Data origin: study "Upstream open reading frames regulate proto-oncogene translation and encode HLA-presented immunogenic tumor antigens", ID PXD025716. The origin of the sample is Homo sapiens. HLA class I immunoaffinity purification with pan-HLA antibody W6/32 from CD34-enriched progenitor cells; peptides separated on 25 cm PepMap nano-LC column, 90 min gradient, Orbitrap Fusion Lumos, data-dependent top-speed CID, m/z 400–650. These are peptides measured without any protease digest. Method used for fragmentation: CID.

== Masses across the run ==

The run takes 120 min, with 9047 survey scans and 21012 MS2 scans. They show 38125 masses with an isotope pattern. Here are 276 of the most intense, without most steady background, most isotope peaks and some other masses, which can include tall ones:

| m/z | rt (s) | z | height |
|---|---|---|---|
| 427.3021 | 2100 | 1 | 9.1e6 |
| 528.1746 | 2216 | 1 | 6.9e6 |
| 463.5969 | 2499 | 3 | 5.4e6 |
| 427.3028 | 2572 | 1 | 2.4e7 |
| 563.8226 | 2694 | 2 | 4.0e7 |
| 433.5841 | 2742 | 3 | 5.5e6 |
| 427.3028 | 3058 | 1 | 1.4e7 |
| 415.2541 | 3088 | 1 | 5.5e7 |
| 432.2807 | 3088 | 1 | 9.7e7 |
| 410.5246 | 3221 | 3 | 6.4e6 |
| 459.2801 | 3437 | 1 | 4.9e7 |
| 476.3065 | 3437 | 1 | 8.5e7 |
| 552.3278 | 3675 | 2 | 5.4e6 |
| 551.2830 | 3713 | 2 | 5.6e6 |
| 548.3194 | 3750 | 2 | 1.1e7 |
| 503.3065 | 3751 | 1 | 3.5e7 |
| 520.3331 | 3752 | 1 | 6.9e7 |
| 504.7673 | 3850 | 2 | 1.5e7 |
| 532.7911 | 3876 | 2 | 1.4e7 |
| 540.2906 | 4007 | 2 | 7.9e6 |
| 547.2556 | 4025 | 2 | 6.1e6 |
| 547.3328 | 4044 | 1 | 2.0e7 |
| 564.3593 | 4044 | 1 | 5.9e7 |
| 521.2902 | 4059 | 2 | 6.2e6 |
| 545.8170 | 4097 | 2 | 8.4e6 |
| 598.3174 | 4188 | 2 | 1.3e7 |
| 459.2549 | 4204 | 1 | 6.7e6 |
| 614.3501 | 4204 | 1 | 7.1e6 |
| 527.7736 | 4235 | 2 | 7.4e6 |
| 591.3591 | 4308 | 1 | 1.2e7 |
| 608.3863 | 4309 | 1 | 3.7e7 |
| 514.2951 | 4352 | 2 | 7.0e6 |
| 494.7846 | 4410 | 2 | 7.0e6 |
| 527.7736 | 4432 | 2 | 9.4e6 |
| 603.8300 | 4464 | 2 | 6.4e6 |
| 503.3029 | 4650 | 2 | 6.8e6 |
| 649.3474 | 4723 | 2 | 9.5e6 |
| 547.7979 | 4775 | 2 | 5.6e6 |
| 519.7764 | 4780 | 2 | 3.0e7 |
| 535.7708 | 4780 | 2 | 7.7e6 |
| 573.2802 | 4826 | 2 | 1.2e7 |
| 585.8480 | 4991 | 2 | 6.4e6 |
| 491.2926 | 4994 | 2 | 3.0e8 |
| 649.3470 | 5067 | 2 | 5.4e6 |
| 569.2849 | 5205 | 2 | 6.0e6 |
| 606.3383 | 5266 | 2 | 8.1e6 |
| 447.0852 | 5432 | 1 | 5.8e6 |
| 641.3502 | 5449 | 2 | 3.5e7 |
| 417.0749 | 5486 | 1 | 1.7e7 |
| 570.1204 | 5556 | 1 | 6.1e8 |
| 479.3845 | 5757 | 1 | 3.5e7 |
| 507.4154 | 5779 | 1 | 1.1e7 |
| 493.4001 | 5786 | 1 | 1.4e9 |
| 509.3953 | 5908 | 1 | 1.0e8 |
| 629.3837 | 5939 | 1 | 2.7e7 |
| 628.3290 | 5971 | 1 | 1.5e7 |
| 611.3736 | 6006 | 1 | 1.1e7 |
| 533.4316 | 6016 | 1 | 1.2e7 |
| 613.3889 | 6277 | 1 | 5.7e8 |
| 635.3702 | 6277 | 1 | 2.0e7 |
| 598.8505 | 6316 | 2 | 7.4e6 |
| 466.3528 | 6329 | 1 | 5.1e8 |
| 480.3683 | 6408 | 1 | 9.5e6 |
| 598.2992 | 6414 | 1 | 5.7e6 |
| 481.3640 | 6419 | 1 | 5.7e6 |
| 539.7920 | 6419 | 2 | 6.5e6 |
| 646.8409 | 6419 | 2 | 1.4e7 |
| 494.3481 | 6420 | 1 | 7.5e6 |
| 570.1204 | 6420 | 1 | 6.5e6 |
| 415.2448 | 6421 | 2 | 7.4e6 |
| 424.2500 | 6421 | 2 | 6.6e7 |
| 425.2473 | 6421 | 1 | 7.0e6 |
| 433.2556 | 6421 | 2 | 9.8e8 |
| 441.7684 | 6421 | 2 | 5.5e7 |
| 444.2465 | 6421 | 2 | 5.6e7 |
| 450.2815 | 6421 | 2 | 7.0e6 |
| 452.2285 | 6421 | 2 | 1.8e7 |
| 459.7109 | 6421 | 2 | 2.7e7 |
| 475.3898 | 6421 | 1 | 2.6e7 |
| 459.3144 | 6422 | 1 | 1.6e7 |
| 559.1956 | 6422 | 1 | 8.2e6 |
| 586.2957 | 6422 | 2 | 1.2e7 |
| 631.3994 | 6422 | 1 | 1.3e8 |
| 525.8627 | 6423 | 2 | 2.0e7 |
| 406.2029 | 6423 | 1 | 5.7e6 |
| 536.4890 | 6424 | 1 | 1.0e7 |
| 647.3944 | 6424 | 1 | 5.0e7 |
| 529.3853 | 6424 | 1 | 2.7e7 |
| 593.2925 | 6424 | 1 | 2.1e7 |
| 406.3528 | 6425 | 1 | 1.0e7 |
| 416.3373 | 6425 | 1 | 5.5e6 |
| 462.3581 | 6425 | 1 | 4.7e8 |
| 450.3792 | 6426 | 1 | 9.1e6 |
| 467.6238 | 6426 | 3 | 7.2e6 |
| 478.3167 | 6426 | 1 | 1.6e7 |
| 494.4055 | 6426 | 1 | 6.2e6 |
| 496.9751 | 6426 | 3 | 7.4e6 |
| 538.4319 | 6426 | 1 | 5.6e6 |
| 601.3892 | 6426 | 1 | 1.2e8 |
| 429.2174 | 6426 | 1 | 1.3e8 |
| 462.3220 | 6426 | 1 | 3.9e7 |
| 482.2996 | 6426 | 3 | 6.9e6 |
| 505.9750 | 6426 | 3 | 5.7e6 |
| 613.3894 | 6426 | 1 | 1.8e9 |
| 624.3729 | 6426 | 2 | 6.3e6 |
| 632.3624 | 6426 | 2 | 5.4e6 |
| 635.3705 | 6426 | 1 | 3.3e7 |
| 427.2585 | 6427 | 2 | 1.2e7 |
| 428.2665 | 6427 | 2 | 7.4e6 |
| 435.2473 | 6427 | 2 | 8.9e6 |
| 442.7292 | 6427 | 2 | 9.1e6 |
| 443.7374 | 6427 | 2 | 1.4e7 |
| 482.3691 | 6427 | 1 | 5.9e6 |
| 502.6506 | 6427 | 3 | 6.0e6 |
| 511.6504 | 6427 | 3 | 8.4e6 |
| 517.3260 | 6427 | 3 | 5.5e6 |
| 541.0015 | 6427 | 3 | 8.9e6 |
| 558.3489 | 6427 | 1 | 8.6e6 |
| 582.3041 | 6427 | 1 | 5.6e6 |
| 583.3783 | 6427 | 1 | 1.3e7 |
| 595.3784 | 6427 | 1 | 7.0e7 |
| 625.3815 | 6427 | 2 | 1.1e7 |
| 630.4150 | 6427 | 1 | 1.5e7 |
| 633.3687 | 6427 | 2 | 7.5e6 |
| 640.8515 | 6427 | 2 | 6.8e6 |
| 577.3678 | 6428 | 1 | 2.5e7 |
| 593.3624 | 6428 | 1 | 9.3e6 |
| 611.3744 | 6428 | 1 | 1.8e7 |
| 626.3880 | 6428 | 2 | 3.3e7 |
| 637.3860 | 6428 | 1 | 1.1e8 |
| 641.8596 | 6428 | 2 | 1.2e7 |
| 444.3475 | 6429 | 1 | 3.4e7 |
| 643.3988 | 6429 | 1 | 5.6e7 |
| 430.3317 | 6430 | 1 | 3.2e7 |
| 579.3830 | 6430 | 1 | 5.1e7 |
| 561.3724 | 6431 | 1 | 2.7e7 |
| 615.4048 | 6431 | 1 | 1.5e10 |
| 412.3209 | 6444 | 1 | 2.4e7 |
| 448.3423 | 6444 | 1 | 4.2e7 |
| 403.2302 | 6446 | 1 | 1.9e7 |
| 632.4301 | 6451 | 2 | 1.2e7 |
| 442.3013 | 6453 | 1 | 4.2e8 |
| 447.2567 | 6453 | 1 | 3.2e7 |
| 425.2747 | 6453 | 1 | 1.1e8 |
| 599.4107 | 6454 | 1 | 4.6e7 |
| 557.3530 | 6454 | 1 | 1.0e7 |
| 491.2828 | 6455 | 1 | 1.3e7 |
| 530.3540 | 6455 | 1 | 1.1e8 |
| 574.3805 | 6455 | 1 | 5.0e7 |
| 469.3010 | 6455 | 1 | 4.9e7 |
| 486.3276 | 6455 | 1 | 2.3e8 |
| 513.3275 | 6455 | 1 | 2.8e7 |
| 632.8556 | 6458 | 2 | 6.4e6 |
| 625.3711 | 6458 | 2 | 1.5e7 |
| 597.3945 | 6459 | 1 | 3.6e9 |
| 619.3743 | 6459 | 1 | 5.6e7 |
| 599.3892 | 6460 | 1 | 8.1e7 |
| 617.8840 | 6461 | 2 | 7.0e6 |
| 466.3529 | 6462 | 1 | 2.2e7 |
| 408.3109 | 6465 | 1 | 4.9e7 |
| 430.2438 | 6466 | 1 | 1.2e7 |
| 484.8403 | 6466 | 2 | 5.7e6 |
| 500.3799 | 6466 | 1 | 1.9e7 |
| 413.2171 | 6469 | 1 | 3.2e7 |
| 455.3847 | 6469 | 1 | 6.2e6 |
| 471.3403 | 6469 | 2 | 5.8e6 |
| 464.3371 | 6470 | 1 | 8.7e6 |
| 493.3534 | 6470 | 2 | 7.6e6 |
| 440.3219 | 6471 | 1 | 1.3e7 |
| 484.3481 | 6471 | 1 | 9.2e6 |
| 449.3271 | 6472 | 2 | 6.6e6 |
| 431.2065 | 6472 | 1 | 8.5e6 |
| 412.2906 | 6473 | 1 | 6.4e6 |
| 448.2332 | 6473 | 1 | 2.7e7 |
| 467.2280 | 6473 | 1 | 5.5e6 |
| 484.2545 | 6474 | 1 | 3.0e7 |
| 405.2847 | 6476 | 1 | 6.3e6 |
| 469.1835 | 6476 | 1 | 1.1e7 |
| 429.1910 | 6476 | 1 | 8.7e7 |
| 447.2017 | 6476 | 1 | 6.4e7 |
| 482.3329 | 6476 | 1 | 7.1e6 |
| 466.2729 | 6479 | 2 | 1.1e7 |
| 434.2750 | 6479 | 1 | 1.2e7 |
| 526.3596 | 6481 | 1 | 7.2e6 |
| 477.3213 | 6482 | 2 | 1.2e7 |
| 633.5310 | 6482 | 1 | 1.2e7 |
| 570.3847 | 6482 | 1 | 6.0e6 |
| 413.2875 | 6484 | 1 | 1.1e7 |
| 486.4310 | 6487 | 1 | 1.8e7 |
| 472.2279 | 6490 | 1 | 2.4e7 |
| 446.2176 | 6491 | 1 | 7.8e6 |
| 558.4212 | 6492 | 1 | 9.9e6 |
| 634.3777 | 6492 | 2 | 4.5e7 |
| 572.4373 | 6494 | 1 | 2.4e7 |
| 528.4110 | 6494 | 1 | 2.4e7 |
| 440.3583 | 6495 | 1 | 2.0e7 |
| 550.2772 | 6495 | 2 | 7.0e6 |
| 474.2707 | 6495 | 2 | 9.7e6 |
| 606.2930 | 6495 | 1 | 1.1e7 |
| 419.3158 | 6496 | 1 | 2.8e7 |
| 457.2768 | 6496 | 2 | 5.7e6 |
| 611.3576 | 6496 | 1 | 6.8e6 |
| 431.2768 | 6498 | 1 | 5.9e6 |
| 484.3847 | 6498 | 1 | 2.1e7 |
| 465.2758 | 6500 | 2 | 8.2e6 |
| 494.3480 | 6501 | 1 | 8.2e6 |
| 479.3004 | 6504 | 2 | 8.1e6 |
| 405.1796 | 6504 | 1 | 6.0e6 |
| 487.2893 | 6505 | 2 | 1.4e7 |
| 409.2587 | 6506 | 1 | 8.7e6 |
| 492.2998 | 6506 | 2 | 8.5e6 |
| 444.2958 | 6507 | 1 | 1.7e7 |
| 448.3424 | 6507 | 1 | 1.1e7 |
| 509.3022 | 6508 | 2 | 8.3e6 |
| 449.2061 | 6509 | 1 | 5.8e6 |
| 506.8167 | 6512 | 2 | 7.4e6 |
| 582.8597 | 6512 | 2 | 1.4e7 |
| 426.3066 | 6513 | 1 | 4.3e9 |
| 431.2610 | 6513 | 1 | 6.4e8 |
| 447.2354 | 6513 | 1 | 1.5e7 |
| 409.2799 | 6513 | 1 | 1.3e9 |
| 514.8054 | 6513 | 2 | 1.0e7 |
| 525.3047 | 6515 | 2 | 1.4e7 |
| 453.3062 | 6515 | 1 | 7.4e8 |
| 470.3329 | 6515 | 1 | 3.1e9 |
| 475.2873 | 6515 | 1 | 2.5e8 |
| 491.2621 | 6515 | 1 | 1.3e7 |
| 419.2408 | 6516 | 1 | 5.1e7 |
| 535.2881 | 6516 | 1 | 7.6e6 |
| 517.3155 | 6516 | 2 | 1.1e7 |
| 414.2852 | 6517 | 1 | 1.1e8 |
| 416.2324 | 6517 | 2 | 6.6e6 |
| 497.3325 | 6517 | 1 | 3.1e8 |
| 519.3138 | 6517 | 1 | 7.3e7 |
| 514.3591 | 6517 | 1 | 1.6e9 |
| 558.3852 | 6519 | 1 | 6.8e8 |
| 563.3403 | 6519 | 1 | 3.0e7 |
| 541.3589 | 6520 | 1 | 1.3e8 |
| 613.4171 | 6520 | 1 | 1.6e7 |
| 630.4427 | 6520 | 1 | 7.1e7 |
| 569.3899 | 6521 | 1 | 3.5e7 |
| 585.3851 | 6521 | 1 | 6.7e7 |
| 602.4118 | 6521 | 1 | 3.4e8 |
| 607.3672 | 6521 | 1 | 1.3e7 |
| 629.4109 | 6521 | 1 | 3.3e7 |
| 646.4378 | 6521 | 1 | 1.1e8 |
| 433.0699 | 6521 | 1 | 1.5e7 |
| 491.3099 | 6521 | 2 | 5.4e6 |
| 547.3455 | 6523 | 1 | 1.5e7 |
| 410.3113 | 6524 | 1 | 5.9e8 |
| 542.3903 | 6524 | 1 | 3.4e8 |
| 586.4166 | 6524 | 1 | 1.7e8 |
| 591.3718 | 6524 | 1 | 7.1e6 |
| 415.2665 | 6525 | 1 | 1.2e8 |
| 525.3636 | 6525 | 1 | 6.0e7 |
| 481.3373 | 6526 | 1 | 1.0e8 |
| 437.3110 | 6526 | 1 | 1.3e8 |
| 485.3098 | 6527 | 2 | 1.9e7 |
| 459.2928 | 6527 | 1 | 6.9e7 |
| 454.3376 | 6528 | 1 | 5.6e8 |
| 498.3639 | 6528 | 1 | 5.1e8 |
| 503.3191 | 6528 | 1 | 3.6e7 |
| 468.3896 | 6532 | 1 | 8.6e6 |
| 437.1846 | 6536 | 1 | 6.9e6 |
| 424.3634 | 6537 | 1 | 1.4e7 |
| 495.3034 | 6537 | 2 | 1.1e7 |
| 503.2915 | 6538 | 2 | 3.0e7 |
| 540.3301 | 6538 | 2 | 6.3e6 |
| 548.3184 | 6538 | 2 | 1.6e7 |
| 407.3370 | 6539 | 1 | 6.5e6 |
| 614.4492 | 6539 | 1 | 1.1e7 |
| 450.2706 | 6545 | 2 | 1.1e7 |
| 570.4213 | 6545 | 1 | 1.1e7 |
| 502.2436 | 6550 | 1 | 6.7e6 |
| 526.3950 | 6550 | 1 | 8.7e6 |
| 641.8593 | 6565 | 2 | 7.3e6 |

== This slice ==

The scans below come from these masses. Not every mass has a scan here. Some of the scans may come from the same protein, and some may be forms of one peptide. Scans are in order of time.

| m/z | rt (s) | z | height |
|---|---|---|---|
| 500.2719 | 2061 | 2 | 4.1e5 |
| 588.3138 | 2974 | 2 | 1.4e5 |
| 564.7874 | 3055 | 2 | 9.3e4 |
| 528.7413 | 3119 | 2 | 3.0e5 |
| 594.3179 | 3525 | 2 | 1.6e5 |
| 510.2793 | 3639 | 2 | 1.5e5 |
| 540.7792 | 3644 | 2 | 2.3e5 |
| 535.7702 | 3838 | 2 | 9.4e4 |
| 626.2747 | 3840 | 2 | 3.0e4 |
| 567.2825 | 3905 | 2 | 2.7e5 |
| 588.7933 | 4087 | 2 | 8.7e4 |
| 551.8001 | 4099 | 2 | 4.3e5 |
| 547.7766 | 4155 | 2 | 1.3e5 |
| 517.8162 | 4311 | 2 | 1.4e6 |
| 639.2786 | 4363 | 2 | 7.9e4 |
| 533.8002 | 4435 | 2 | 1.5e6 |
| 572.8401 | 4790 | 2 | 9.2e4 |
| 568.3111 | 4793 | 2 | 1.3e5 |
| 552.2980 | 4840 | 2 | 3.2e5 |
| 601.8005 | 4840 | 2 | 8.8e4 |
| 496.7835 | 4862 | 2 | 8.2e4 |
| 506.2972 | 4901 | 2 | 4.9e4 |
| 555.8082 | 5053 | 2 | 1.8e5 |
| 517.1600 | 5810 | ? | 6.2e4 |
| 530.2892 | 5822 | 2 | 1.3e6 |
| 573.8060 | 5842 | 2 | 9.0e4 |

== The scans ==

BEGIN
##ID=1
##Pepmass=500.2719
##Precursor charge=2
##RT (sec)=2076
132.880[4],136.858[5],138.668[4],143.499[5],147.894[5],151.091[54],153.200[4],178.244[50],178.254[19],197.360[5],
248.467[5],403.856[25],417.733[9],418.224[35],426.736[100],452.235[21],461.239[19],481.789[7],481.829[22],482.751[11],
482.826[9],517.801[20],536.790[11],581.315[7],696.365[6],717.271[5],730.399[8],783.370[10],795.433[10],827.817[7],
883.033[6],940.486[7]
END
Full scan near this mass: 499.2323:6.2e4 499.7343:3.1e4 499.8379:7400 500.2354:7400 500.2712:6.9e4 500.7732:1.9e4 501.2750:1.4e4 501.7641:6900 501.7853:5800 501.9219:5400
Suggested sequence: no reliable match

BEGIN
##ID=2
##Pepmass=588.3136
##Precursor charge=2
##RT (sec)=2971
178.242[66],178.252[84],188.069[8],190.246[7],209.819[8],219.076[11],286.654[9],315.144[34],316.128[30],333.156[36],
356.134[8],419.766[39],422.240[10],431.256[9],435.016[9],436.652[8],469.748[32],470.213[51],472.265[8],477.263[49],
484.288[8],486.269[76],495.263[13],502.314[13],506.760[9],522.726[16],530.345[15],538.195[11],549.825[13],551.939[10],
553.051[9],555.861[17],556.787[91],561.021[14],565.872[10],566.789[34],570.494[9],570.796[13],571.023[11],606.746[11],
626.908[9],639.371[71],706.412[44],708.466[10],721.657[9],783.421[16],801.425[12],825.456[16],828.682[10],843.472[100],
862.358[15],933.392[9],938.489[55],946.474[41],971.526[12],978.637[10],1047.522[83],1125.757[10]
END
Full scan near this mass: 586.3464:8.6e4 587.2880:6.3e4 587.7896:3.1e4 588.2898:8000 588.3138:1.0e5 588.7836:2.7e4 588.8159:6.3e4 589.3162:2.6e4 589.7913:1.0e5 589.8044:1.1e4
Suggested sequence: KTYSLLHQW
Chance of being right: 0.99
Protein: Phosphatidylinositol 4-phosphate 3-kinase C2 domain-containing subunit alpha (PIK3C2A, O00443)
Peak assignments:
843.472,b7
1047.522,y8
486.269,b8^2
470.213,y3
477.263,b8-H2O^2
706.412,b6
946.474,y7
333.156,y2
315.144,y2-H2O
316.128,y2-NH3
825.456,b7-H2O
783.421,y6
971.526,b8
422.240,b7^2

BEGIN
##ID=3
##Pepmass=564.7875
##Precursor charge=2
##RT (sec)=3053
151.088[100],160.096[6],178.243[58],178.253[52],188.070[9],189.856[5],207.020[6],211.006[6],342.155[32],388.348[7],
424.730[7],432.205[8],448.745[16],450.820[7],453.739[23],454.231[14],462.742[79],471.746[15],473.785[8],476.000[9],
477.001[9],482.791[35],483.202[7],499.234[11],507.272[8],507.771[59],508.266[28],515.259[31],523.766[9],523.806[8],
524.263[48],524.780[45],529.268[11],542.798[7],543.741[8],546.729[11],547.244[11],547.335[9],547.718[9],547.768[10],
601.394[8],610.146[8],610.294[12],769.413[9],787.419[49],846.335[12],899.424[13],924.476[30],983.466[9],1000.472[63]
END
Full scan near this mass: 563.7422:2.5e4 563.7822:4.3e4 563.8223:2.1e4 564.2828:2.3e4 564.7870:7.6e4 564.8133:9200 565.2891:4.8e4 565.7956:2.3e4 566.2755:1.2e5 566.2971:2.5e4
Suggested sequence: KTSDELLHW
Chance of being right: 0.99
Protein: Probable ATP-dependent RNA helicase DDX60-like (DDX60L, Q5H9U9)
Peak assignments:
462.742,b8^2
1000.472,y8
787.419,b7
342.155,y2
924.476,b8
453.739,b8-H2O^2
454.231,b8-NH3^2
899.424,y7
769.413,b7-H2O
432.205,b4

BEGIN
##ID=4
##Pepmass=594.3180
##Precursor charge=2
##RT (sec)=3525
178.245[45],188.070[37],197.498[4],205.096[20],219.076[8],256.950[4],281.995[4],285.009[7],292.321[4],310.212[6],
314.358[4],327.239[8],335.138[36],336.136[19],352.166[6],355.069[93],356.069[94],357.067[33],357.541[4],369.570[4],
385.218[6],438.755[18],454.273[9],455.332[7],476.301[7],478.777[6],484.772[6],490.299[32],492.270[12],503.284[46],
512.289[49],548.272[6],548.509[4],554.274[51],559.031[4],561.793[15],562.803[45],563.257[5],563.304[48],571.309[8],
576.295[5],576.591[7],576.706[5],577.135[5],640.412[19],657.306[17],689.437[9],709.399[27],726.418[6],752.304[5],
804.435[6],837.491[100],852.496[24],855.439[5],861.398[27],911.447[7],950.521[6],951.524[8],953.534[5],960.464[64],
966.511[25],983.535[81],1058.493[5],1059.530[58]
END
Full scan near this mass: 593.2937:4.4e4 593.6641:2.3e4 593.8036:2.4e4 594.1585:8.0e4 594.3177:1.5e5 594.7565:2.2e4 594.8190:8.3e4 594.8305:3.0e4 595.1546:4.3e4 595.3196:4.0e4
Suggested sequence: KVVKFSYMW
Chance of being right: 0.99
Protein: Speckle-type POZ protein-like (SPOPL, Q6IQ16) (or a close relative)
Peak assignments:
983.535,b8
960.464,y7
1059.530,y8
861.398,y6
966.511,b8-NH3
852.496,b7
205.096,y1
336.136,y2
492.270,b8^2
689.437,b6
327.239,b3
455.332,b4
310.212,b3-NH3
Another precursor seems to contribute: RVEPNIKWF, charge 2, m/z 594.83; its peaks: y2 352.166, b3 385.218, b6 709.399, y6 804.435, b7 837.491

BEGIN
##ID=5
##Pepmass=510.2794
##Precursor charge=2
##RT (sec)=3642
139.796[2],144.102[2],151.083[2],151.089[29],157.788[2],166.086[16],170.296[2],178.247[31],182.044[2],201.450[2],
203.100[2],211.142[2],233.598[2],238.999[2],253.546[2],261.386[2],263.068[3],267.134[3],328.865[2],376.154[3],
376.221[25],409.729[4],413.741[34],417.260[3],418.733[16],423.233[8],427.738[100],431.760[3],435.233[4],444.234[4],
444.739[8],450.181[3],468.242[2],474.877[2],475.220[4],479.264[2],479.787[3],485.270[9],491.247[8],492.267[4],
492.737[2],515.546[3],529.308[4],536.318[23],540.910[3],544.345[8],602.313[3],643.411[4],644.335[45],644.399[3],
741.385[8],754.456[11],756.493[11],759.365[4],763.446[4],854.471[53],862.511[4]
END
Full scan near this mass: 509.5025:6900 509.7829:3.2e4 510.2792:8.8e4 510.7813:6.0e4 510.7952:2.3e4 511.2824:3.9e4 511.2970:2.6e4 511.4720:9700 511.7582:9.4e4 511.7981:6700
Suggested sequence: TTRGLDPLF
Chance of being right: 0.99
Protein: Integrator complex subunit 4 (INTS4, Q96HW7)
Peak assignments:
427.738,b8^2
854.471,b8
644.335,b6
376.221,y3
418.733,b8-H2O^2
166.086,y1
741.385,b7
491.247,y4
529.308,b5
211.142,PL internal
203.100,b2

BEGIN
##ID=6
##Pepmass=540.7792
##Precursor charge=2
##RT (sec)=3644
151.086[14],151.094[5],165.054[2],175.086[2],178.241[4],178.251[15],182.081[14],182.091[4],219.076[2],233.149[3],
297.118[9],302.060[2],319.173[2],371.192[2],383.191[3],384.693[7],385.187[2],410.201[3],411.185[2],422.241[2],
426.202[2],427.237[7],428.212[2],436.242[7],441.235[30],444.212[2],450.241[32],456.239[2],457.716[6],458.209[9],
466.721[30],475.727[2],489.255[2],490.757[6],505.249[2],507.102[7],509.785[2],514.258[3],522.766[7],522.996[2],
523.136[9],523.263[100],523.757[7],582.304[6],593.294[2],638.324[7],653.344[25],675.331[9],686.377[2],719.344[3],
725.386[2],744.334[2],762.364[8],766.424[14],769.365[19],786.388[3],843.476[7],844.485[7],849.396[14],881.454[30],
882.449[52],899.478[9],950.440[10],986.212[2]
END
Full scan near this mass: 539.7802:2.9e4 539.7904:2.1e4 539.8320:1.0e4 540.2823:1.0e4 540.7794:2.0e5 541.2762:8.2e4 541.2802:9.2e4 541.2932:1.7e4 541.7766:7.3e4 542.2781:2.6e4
Suggested sequence: QADIARMLY
Chance of being right: 0.99
Protein: Zinc finger MYND domain-containing protein 11 (ZMYND11, Q15326)
Peak assignments:
882.449,b8-NH3
450.241,b8^2
441.235,y7^2
881.454,y7
653.344,y5
769.365,b7-NH3
766.424,y6
182.081,y1
899.478,b8
297.118,b3-H2O
638.324,b6-NH3
384.693,b7-H2O^2
582.304,y4
182.091,b2-H2O
410.201,b4-H2O
786.388,b7
426.202,y3
319.173,b6-H2O^2
428.212,b4
385.187,b7-NH3^2
371.192,ADIA internal
411.185,b4-NH3

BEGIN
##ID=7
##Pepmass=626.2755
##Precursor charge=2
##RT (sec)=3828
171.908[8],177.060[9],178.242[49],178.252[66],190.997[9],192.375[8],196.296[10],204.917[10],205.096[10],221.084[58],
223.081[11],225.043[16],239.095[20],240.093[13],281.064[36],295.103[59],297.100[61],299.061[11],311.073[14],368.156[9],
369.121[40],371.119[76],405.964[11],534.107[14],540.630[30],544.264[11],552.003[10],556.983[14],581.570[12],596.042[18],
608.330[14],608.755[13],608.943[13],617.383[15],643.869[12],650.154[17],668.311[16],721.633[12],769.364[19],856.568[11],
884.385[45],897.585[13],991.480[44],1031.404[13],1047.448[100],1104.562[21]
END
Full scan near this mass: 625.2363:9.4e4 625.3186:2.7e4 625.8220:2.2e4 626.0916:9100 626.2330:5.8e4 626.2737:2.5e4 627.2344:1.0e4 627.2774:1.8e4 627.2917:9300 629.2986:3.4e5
Suggested sequence: HTFPNATDYW
Chance of being right: 0.90
Protein: Transformation/transcription domain-associated protein (TRRAP, Q9Y4A5)
Peak assignments:
1047.448,b9
884.385,b8
769.364,b7
668.311,b6
205.096,y1
368.156,y2

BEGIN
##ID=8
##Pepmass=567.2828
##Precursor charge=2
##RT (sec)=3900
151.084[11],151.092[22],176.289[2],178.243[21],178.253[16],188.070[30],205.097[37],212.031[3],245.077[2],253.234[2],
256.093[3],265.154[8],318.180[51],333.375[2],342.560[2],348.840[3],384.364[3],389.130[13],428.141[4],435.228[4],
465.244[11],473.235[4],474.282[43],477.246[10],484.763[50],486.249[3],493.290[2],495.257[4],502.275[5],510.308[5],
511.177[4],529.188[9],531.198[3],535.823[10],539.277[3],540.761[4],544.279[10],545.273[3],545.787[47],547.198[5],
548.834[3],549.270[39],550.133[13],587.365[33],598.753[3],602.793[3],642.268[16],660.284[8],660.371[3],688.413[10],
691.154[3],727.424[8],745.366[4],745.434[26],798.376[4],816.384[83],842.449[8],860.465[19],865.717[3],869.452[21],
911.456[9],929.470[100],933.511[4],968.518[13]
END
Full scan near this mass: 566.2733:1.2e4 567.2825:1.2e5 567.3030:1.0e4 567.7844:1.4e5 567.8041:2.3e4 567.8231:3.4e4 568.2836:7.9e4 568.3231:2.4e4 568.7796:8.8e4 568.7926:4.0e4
Suggested sequence: GSEDGTLRLW
Chance of being right: 0.99
Protein: Serine-threonine kinase receptor-associated protein (STRAP, Q9Y3F4)
Peak assignments:
929.470,b9
816.384,b8
318.180,y2
474.282,y3
205.097,y1
587.365,y4
745.434,y6
860.465,y7
642.268,b7-H2O
389.130,b4
688.413,y5
911.456,b9-H2O
529.188,b6-H2O
660.284,b7
727.424,y6-H2O
842.449,y7-H2O
547.198,b6
428.141,b5-H2O
495.257,y8^2
798.376,b8-H2O
256.093,b3-H2O
486.249,y8-H2O^2
245.077,ED internal

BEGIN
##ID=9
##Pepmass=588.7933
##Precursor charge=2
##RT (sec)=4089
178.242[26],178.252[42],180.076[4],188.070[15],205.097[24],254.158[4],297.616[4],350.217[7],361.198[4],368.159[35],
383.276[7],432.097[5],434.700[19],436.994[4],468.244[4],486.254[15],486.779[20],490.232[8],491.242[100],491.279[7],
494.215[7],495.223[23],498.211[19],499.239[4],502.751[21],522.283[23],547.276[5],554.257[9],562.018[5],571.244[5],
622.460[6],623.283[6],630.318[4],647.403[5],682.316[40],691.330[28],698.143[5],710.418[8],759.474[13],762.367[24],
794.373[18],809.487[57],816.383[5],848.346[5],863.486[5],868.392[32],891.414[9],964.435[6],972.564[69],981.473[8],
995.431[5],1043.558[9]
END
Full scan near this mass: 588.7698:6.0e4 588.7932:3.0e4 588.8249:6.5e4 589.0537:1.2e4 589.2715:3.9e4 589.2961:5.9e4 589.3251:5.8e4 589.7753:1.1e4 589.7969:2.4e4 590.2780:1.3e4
Suggested sequence: TALEAGSWRW
Chance of being right: 0.99
Protein: V-type immunoglobulin domain-containing suppressor of T-cell activation (VSIR, Q9H7M9)
Peak assignments:
691.330,y5
762.367,y6
205.097,y1
502.751,y8^2
486.254,b5
891.414,y7
547.276,y3
816.383,b8
468.244,b5-H2O
361.198,y2
Another precursor seems to contribute: LLRPTEVYW, charge 2, m/z 588.82; its peaks: y2 368.159, b3 383.276, b6 710.418, y6 794.373, b7 809.487

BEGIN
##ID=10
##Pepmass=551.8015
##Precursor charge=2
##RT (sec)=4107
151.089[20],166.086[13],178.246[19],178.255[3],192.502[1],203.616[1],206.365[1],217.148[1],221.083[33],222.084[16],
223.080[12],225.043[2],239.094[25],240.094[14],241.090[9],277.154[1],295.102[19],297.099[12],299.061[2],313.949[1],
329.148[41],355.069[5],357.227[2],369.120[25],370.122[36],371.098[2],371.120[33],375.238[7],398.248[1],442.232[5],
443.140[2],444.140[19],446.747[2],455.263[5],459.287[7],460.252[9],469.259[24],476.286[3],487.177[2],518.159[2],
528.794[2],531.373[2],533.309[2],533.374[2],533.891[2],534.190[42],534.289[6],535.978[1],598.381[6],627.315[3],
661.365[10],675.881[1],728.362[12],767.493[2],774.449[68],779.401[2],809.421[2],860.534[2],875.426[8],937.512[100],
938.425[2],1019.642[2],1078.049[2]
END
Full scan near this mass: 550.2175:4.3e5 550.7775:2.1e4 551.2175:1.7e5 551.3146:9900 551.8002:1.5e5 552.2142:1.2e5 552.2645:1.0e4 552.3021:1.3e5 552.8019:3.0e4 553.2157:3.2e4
Suggested sequence: KVFTGGALYF
Chance of being right: 0.99
Protein: 2-oxoglutarate and iron-dependent oxygenase domain-containing protein 2 (OGFOD2, Q6N063)
Peak assignments:
937.512,b9
774.449,b8
329.148,y2
469.259,b9^2
166.086,y1
728.362,y7
661.365,b7
460.252,b9-H2O^2
875.426,y8
375.238,b3
442.232,y3
476.286,b4
627.315,y6
533.309,b5
357.227,b3-H2O
277.154,LY internal

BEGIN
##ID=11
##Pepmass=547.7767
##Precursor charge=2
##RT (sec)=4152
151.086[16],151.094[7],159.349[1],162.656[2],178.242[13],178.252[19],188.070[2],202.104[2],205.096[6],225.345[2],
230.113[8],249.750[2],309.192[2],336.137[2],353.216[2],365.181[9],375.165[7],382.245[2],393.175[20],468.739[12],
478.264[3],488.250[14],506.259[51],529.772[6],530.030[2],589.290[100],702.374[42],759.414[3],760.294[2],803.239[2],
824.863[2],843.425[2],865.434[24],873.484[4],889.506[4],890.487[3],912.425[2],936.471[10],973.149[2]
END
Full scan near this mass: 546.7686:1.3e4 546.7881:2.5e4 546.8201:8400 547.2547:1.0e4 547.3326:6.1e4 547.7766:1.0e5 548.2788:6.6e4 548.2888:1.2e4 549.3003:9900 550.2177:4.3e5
Suggested sequence: SAAYLPRMW
Chance of being right: 0.99
Protein: Protein mono-ADP-ribosyltransferase PARP4 (PARP4, Q9UKK3)
Peak assignments:
589.290,y4
506.259,b5
702.374,y5
865.434,y6
393.175,b4
488.250,b5-H2O
468.739,y7^2
936.471,y7
365.181,a4
230.113,b3
375.165,b4-H2O
205.096,y1
478.264,a5
759.414,b7
336.137,y2

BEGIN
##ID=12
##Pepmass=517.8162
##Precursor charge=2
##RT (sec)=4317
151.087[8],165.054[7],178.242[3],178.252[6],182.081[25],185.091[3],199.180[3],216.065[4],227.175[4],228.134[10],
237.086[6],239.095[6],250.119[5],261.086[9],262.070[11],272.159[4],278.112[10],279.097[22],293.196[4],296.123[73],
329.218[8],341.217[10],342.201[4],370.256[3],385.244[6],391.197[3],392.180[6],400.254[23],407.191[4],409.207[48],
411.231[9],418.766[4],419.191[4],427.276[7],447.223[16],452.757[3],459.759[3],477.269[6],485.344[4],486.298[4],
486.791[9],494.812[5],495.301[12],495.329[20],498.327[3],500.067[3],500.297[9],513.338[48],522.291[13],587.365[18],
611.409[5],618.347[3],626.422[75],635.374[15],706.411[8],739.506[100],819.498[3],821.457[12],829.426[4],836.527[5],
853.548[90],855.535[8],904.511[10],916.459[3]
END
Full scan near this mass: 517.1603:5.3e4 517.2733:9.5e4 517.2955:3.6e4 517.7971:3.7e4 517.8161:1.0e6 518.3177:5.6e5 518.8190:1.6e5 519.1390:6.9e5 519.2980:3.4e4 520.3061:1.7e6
Suggested sequence: KSLALLLNY
Chance of being right: 0.99
Protein: Mortality factor 4-like protein 1 (MORF4L1, Q9UBU8)
Peak assignments:
739.506,b7
853.548,b8
626.422,b6
296.123,y2
409.207,y3
513.338,b5
182.081,y1
400.254,b4
279.097,y2-NH3
495.329,b5-H2O
635.374,y5
522.291,y4
341.217,LLN internal
278.112,y2-H2O
228.134,LN internal
329.218,b3
706.411,y6
427.276,b8^2
392.180,y3-NH3
385.244,SLAL internal
836.527,b8-NH3
227.175,LL internal
485.344,a5
418.766,b8-NH3^2
272.159,SLA internal
370.256,b7^2
819.498,y7
199.180,LL-CO internal
391.197,y3-H2O
618.347,y5-NH3

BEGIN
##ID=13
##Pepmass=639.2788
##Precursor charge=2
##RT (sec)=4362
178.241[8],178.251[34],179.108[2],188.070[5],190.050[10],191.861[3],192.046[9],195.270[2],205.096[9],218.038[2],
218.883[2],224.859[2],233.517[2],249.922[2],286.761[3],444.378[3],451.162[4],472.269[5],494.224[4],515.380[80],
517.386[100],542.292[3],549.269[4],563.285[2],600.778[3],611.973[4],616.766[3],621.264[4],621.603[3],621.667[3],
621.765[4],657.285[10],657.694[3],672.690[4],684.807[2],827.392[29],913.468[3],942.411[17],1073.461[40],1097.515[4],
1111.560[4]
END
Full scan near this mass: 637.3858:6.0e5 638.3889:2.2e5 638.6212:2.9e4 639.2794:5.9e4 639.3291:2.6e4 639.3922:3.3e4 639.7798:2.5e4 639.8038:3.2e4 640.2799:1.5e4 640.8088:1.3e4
Suggested sequence: KSYDYGIDMW
Chance of being right: 0.99
Protein: Serine/threonine-protein kinase PRP4 homolog (PRP4K, Q13523)
Peak assignments:
1073.461,b9
827.392,b7
942.411,b8
657.285,b5
205.096,y1
494.224,b4
451.162,y3
621.264,y5

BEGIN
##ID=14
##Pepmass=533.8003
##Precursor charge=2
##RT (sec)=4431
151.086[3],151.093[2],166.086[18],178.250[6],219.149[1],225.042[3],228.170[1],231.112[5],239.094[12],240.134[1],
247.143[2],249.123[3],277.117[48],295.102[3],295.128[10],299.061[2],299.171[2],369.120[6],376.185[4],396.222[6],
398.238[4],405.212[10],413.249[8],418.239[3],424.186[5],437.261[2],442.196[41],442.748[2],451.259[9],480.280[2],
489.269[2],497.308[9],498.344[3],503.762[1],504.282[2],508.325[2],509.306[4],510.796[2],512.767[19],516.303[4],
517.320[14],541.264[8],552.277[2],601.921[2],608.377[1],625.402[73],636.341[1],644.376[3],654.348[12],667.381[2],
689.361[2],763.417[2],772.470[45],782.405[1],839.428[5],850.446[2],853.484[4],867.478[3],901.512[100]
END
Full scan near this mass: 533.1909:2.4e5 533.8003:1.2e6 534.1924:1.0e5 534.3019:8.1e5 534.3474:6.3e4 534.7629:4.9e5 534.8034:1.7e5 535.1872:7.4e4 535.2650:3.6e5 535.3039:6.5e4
Suggested sequence: KVGQIVFEF
Chance of being right: 0.99
Protein: Oxidized purine nucleoside triphosphate hydrolase (NUDT1, P36639)
Peak assignments:
901.512,b8
625.402,b6
277.117,y2-H2O
772.470,b7
442.196,y3
166.086,y1
654.348,y5
295.128,y2
451.259,b8^2
413.249,b4
541.264,y4
396.222,b4-NH3
839.428,y7
424.186,y3-H2O
398.238,VGQI internal
376.185,VFE internal
509.306,b5-NH3
442.748,b8-NH3^2
508.325,b5-H2O
299.171,GQI internal
247.143,VF internal
489.269,IVFE internal
608.377,b6-NH3
219.149,VF-CO internal
228.170,b2
782.405,y6
636.341,y5-H2O

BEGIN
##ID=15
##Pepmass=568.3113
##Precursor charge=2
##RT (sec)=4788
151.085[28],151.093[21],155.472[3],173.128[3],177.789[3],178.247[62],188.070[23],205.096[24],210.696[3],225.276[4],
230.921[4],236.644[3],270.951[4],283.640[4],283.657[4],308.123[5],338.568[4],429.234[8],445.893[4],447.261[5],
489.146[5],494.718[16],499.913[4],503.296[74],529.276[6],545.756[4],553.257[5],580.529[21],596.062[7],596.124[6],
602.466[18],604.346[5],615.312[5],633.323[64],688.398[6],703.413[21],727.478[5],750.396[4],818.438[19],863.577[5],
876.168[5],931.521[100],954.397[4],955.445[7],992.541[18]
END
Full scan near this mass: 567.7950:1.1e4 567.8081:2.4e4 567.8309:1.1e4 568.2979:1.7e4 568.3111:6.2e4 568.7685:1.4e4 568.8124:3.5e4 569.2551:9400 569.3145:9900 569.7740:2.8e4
Suggested sequence: KAFGVTVDLW
Chance of being right: 0.99
Protein: Inhibitor of nuclear factor kappa-B kinase subunit epsilon (IKBKE, Q14164)
Peak assignments:
931.521,b9
503.296,b5
633.323,y5
205.096,y1
703.413,b7
818.438,b8
429.234,TVDL internal
604.346,b6
615.312,y5-H2O

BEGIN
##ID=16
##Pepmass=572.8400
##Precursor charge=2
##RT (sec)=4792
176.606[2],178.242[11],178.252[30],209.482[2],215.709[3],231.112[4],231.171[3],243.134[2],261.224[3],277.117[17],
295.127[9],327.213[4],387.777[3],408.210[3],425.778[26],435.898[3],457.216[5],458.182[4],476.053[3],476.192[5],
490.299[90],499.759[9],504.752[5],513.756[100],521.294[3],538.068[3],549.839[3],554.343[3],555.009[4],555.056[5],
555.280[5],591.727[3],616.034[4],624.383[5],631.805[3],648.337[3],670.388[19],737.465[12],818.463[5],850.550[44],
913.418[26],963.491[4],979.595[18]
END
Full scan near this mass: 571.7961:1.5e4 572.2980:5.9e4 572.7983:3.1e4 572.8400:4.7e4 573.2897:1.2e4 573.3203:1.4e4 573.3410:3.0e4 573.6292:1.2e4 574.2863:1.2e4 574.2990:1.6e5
Suggested sequence: RVAPSILIEF
Chance of being right: 0.99
Protein: V-type proton ATPase 116 kDa subunit a 2 (ATP6V0A2, Q9Y487)
Peak assignments:
490.299,b9^2
850.550,b8
425.778,b8^2
979.595,b9
277.117,y2-H2O
737.465,b7
295.127,y2
818.463,y7
624.383,b6
327.213,b3
521.294,y4
408.210,y3
243.134,IE internal

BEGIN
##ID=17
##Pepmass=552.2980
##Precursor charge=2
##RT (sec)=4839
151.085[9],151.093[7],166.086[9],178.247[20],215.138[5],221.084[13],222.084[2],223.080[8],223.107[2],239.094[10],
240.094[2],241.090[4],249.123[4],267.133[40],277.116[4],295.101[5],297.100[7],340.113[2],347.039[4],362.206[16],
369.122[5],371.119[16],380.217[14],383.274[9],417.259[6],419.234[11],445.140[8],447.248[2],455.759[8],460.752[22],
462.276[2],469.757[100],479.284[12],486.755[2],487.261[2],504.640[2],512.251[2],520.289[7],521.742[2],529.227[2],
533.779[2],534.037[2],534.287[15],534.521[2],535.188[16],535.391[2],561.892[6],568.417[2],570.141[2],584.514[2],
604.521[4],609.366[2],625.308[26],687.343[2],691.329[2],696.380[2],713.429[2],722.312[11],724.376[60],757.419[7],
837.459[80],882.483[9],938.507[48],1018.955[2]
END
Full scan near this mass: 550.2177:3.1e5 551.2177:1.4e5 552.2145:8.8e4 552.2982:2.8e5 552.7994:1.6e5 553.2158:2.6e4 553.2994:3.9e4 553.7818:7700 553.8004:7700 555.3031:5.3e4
Suggested sequence: RTYGFVLTF
Chance of being right: 0.99
Protein: DENN domain-containing protein 5B (DENND5B, Q6ZUT9)
Peak assignments:
469.757,b8^2
837.459,b7
724.376,b6
938.507,b8
267.133,y2
625.308,b5
460.752,b8-H2O^2
362.206,y3-H2O
380.217,y3
479.284,y4
419.234,b7^2
166.086,y1
215.138,LT internal
249.123,y2-H2O
696.380,a6

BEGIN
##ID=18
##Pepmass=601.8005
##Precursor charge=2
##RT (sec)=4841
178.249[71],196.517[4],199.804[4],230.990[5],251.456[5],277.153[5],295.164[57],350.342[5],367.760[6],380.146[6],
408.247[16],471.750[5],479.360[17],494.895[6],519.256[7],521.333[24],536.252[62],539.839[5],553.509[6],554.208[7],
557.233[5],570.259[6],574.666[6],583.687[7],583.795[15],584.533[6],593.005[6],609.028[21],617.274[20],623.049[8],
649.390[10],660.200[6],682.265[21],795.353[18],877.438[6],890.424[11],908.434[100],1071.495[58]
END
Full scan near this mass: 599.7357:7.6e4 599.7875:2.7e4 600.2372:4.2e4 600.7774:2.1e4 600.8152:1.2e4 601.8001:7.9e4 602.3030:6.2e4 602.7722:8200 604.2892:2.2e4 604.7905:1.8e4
Suggested sequence: YSESSQLLYL
Chance of being right: 0.99
Protein: DNA polymerase alpha catalytic subunit (POLA1, P09884)
Peak assignments:
908.434,b8
1071.495,b9
295.164,y2
521.333,y4
682.265,b6
795.353,b7
408.247,y3
890.424,b8-H2O
649.390,y5
554.208,b5
380.146,b3
277.153,y2-H2O

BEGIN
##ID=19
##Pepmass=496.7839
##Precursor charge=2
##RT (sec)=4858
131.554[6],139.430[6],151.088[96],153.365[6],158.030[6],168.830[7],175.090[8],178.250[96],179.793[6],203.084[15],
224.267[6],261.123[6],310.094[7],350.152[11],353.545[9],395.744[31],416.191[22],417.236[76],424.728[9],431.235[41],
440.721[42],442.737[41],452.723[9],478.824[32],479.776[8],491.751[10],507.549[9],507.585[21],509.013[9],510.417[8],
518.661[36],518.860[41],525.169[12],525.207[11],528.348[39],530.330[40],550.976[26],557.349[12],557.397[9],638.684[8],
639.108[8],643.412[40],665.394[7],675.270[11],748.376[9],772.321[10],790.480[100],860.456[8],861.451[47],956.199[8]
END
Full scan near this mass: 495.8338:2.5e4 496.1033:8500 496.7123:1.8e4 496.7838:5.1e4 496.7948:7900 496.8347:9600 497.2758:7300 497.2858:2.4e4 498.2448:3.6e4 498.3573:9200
Suggested sequence: MAFLRELL
Chance of being right: 0.95
Protein: Type II inositol 1,4,5-trisphosphate 5-phosphatase (INPP5B, P32019) (or a close relative)
Peak assignments:
790.480,y6
431.235,b7^2
530.330,y4
643.412,y5
395.744,y6^2
203.084,b2
350.152,b3
748.376,b6
175.090,a2

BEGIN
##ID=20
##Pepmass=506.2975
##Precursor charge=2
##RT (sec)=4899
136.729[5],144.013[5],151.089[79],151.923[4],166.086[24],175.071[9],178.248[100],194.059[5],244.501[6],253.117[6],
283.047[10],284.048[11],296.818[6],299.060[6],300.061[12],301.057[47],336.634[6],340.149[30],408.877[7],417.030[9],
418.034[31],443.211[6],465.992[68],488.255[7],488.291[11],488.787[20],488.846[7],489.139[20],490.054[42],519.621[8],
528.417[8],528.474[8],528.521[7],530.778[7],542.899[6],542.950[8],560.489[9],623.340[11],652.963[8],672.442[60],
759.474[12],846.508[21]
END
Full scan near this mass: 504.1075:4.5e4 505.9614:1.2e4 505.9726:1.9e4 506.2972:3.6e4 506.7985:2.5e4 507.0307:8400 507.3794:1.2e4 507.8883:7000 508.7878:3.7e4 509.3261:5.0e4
Suggested sequence: KLFLGLSSF
Chance of being right: 0.99
Protein: Metalloendopeptidase OMA1, mitochondrial (OMA1, Q96E52)
Peak assignments:
672.442,b6
340.149,y3
166.086,y1
846.508,b8
759.474,b7
623.340,y6
253.117,y2

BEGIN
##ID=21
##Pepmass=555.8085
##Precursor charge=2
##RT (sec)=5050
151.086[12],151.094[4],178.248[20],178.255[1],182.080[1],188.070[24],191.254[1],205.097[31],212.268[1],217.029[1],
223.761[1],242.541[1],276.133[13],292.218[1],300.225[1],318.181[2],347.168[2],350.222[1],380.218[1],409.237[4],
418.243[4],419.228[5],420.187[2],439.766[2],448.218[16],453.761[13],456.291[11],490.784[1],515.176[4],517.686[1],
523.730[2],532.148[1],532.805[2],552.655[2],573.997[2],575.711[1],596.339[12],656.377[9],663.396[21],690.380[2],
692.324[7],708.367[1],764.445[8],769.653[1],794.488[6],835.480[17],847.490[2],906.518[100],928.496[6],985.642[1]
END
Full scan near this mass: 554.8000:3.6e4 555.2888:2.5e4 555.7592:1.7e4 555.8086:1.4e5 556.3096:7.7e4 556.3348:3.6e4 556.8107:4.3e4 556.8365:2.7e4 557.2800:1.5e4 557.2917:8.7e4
Suggested sequence: RVFFITAAW
Chance of being right: 0.99
Protein: Sodium/calcium exchanger 3 (SLC8A3, P57103)
Peak assignments:
906.518,b8
205.097,y1
663.396,b5
835.480,b7
448.218,y4
453.761,b8^2
276.133,y2
764.445,b6
418.243,b7^2
409.237,b7-H2O^2
347.168,y3
708.367,y6

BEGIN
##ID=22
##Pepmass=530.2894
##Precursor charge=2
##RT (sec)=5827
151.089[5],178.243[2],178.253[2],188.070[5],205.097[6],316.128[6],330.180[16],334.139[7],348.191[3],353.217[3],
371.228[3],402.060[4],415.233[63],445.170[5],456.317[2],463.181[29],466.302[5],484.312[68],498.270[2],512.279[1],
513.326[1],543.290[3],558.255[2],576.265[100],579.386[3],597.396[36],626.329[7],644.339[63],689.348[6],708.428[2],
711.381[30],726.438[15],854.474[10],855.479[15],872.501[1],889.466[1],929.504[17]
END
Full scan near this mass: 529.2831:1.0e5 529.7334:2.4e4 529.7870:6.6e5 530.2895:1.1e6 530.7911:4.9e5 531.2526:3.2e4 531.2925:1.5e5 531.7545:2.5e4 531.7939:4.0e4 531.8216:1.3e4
Suggested sequence: AVSLILEEW
Chance of being right: 0.99
Protein: Zinc finger protein with KRAB and SCAN domains 1 (ZKSCAN1, P17029)
Peak assignments:
576.265,y4
484.312,b5
597.396,b6
463.181,y3
726.438,b7
855.479,b8
334.139,y2
689.348,y5
316.128,y2-H2O
205.097,y1
466.302,b5-H2O
445.170,y3-H2O
353.217,b4-H2O
371.228,b4
579.386,b6-H2O
708.428,b7-H2O
456.317,a5
558.255,y4-H2O
889.466,y7
Another precursor seems to contribute: FSLPAQPLW, charge 2, m/z 529.79; its peaks: b3 348.191, y3 415.233, y4 543.290, b6 644.339, y6 711.381, b8 854.474

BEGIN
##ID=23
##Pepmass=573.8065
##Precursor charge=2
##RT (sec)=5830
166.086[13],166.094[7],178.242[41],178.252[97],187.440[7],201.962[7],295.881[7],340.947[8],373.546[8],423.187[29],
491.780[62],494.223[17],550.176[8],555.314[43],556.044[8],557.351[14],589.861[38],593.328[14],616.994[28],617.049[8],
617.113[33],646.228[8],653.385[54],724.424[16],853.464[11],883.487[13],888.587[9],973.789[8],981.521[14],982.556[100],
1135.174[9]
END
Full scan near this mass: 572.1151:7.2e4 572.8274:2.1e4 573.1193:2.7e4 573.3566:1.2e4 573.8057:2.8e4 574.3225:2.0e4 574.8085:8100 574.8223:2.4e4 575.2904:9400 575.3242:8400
Suggested sequence: LTLPDLAEQF
Chance of being right: 0.90
Protein: Phosphatidylinositol 3-kinase regulatory subunit alpha (PIK3R1, P27986)
Peak assignments:
653.385,b6
423.187,y3
494.223,y4
724.424,b7
981.521,b9
166.086,y1
853.464,b8

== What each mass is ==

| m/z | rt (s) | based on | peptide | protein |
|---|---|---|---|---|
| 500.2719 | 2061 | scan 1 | unknown | - |
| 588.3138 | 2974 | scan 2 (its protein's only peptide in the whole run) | KTYSLLHQW | PIK3C2A (rests on one peptide) |
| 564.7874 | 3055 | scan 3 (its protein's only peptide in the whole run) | KTSDELLHW | DDX60L (rests on one peptide) |
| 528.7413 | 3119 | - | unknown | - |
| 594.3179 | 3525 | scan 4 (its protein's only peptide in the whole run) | KVVKFSYMW | SPOPL (or a close relative) (rests on one peptide) |
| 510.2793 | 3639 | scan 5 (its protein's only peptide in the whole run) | TTRGLDPLF | INTS4 (rests on one peptide) |
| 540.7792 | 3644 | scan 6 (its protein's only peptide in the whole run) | QADIARMLY | ZMYND11 (rests on one peptide) |
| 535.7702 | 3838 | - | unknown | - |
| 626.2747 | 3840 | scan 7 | HTFPNATDYW | TRRAP |
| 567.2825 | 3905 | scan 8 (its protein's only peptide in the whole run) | GSEDGTLRLW | STRAP (rests on one peptide) |
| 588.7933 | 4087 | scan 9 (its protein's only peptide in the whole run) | TALEAGSWRW | VSIR (rests on one peptide) |
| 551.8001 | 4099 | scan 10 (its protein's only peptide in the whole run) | KVFTGGALYF | OGFOD2 (rests on one peptide) |
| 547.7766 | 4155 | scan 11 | SAAYLPRMW | PARP4 |
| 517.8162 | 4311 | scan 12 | KSLALLLNY | MORF4L1 |
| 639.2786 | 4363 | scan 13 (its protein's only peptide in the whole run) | KSYDYGIDMW | PRP4K (rests on one peptide) |
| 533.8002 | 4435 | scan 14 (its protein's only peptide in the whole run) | KVGQIVFEF | NUDT1 (rests on one peptide) |
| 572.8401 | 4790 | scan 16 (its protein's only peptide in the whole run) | RVAPSILIEF | ATP6V0A2 (rests on one peptide) |
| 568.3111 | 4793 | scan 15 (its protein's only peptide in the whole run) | KAFGVTVDLW | IKBKE (rests on one peptide) |
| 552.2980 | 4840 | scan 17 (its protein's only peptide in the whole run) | RTYGFVLTF | DENND5B (rests on one peptide) |
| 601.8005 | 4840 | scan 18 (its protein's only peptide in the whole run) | YSESSQLLYL | POLA1 (rests on one peptide) |
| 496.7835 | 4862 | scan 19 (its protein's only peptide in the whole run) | MAFLRELL | INPP5B (or a close relative) (rests on one peptide) |
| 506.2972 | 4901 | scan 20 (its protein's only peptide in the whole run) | KLFLGLSSF | OMA1 (rests on one peptide) |
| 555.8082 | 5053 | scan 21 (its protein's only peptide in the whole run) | RVFFITAAW | SLC8A3 (rests on one peptide) |
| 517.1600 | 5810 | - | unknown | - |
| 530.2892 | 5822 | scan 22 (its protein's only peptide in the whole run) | AVSLILEEW | ZKSCAN1 (rests on one peptide) |
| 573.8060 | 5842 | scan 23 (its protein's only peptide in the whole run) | LTLPDLAEQF | PIK3R1 (rests on one peptide) |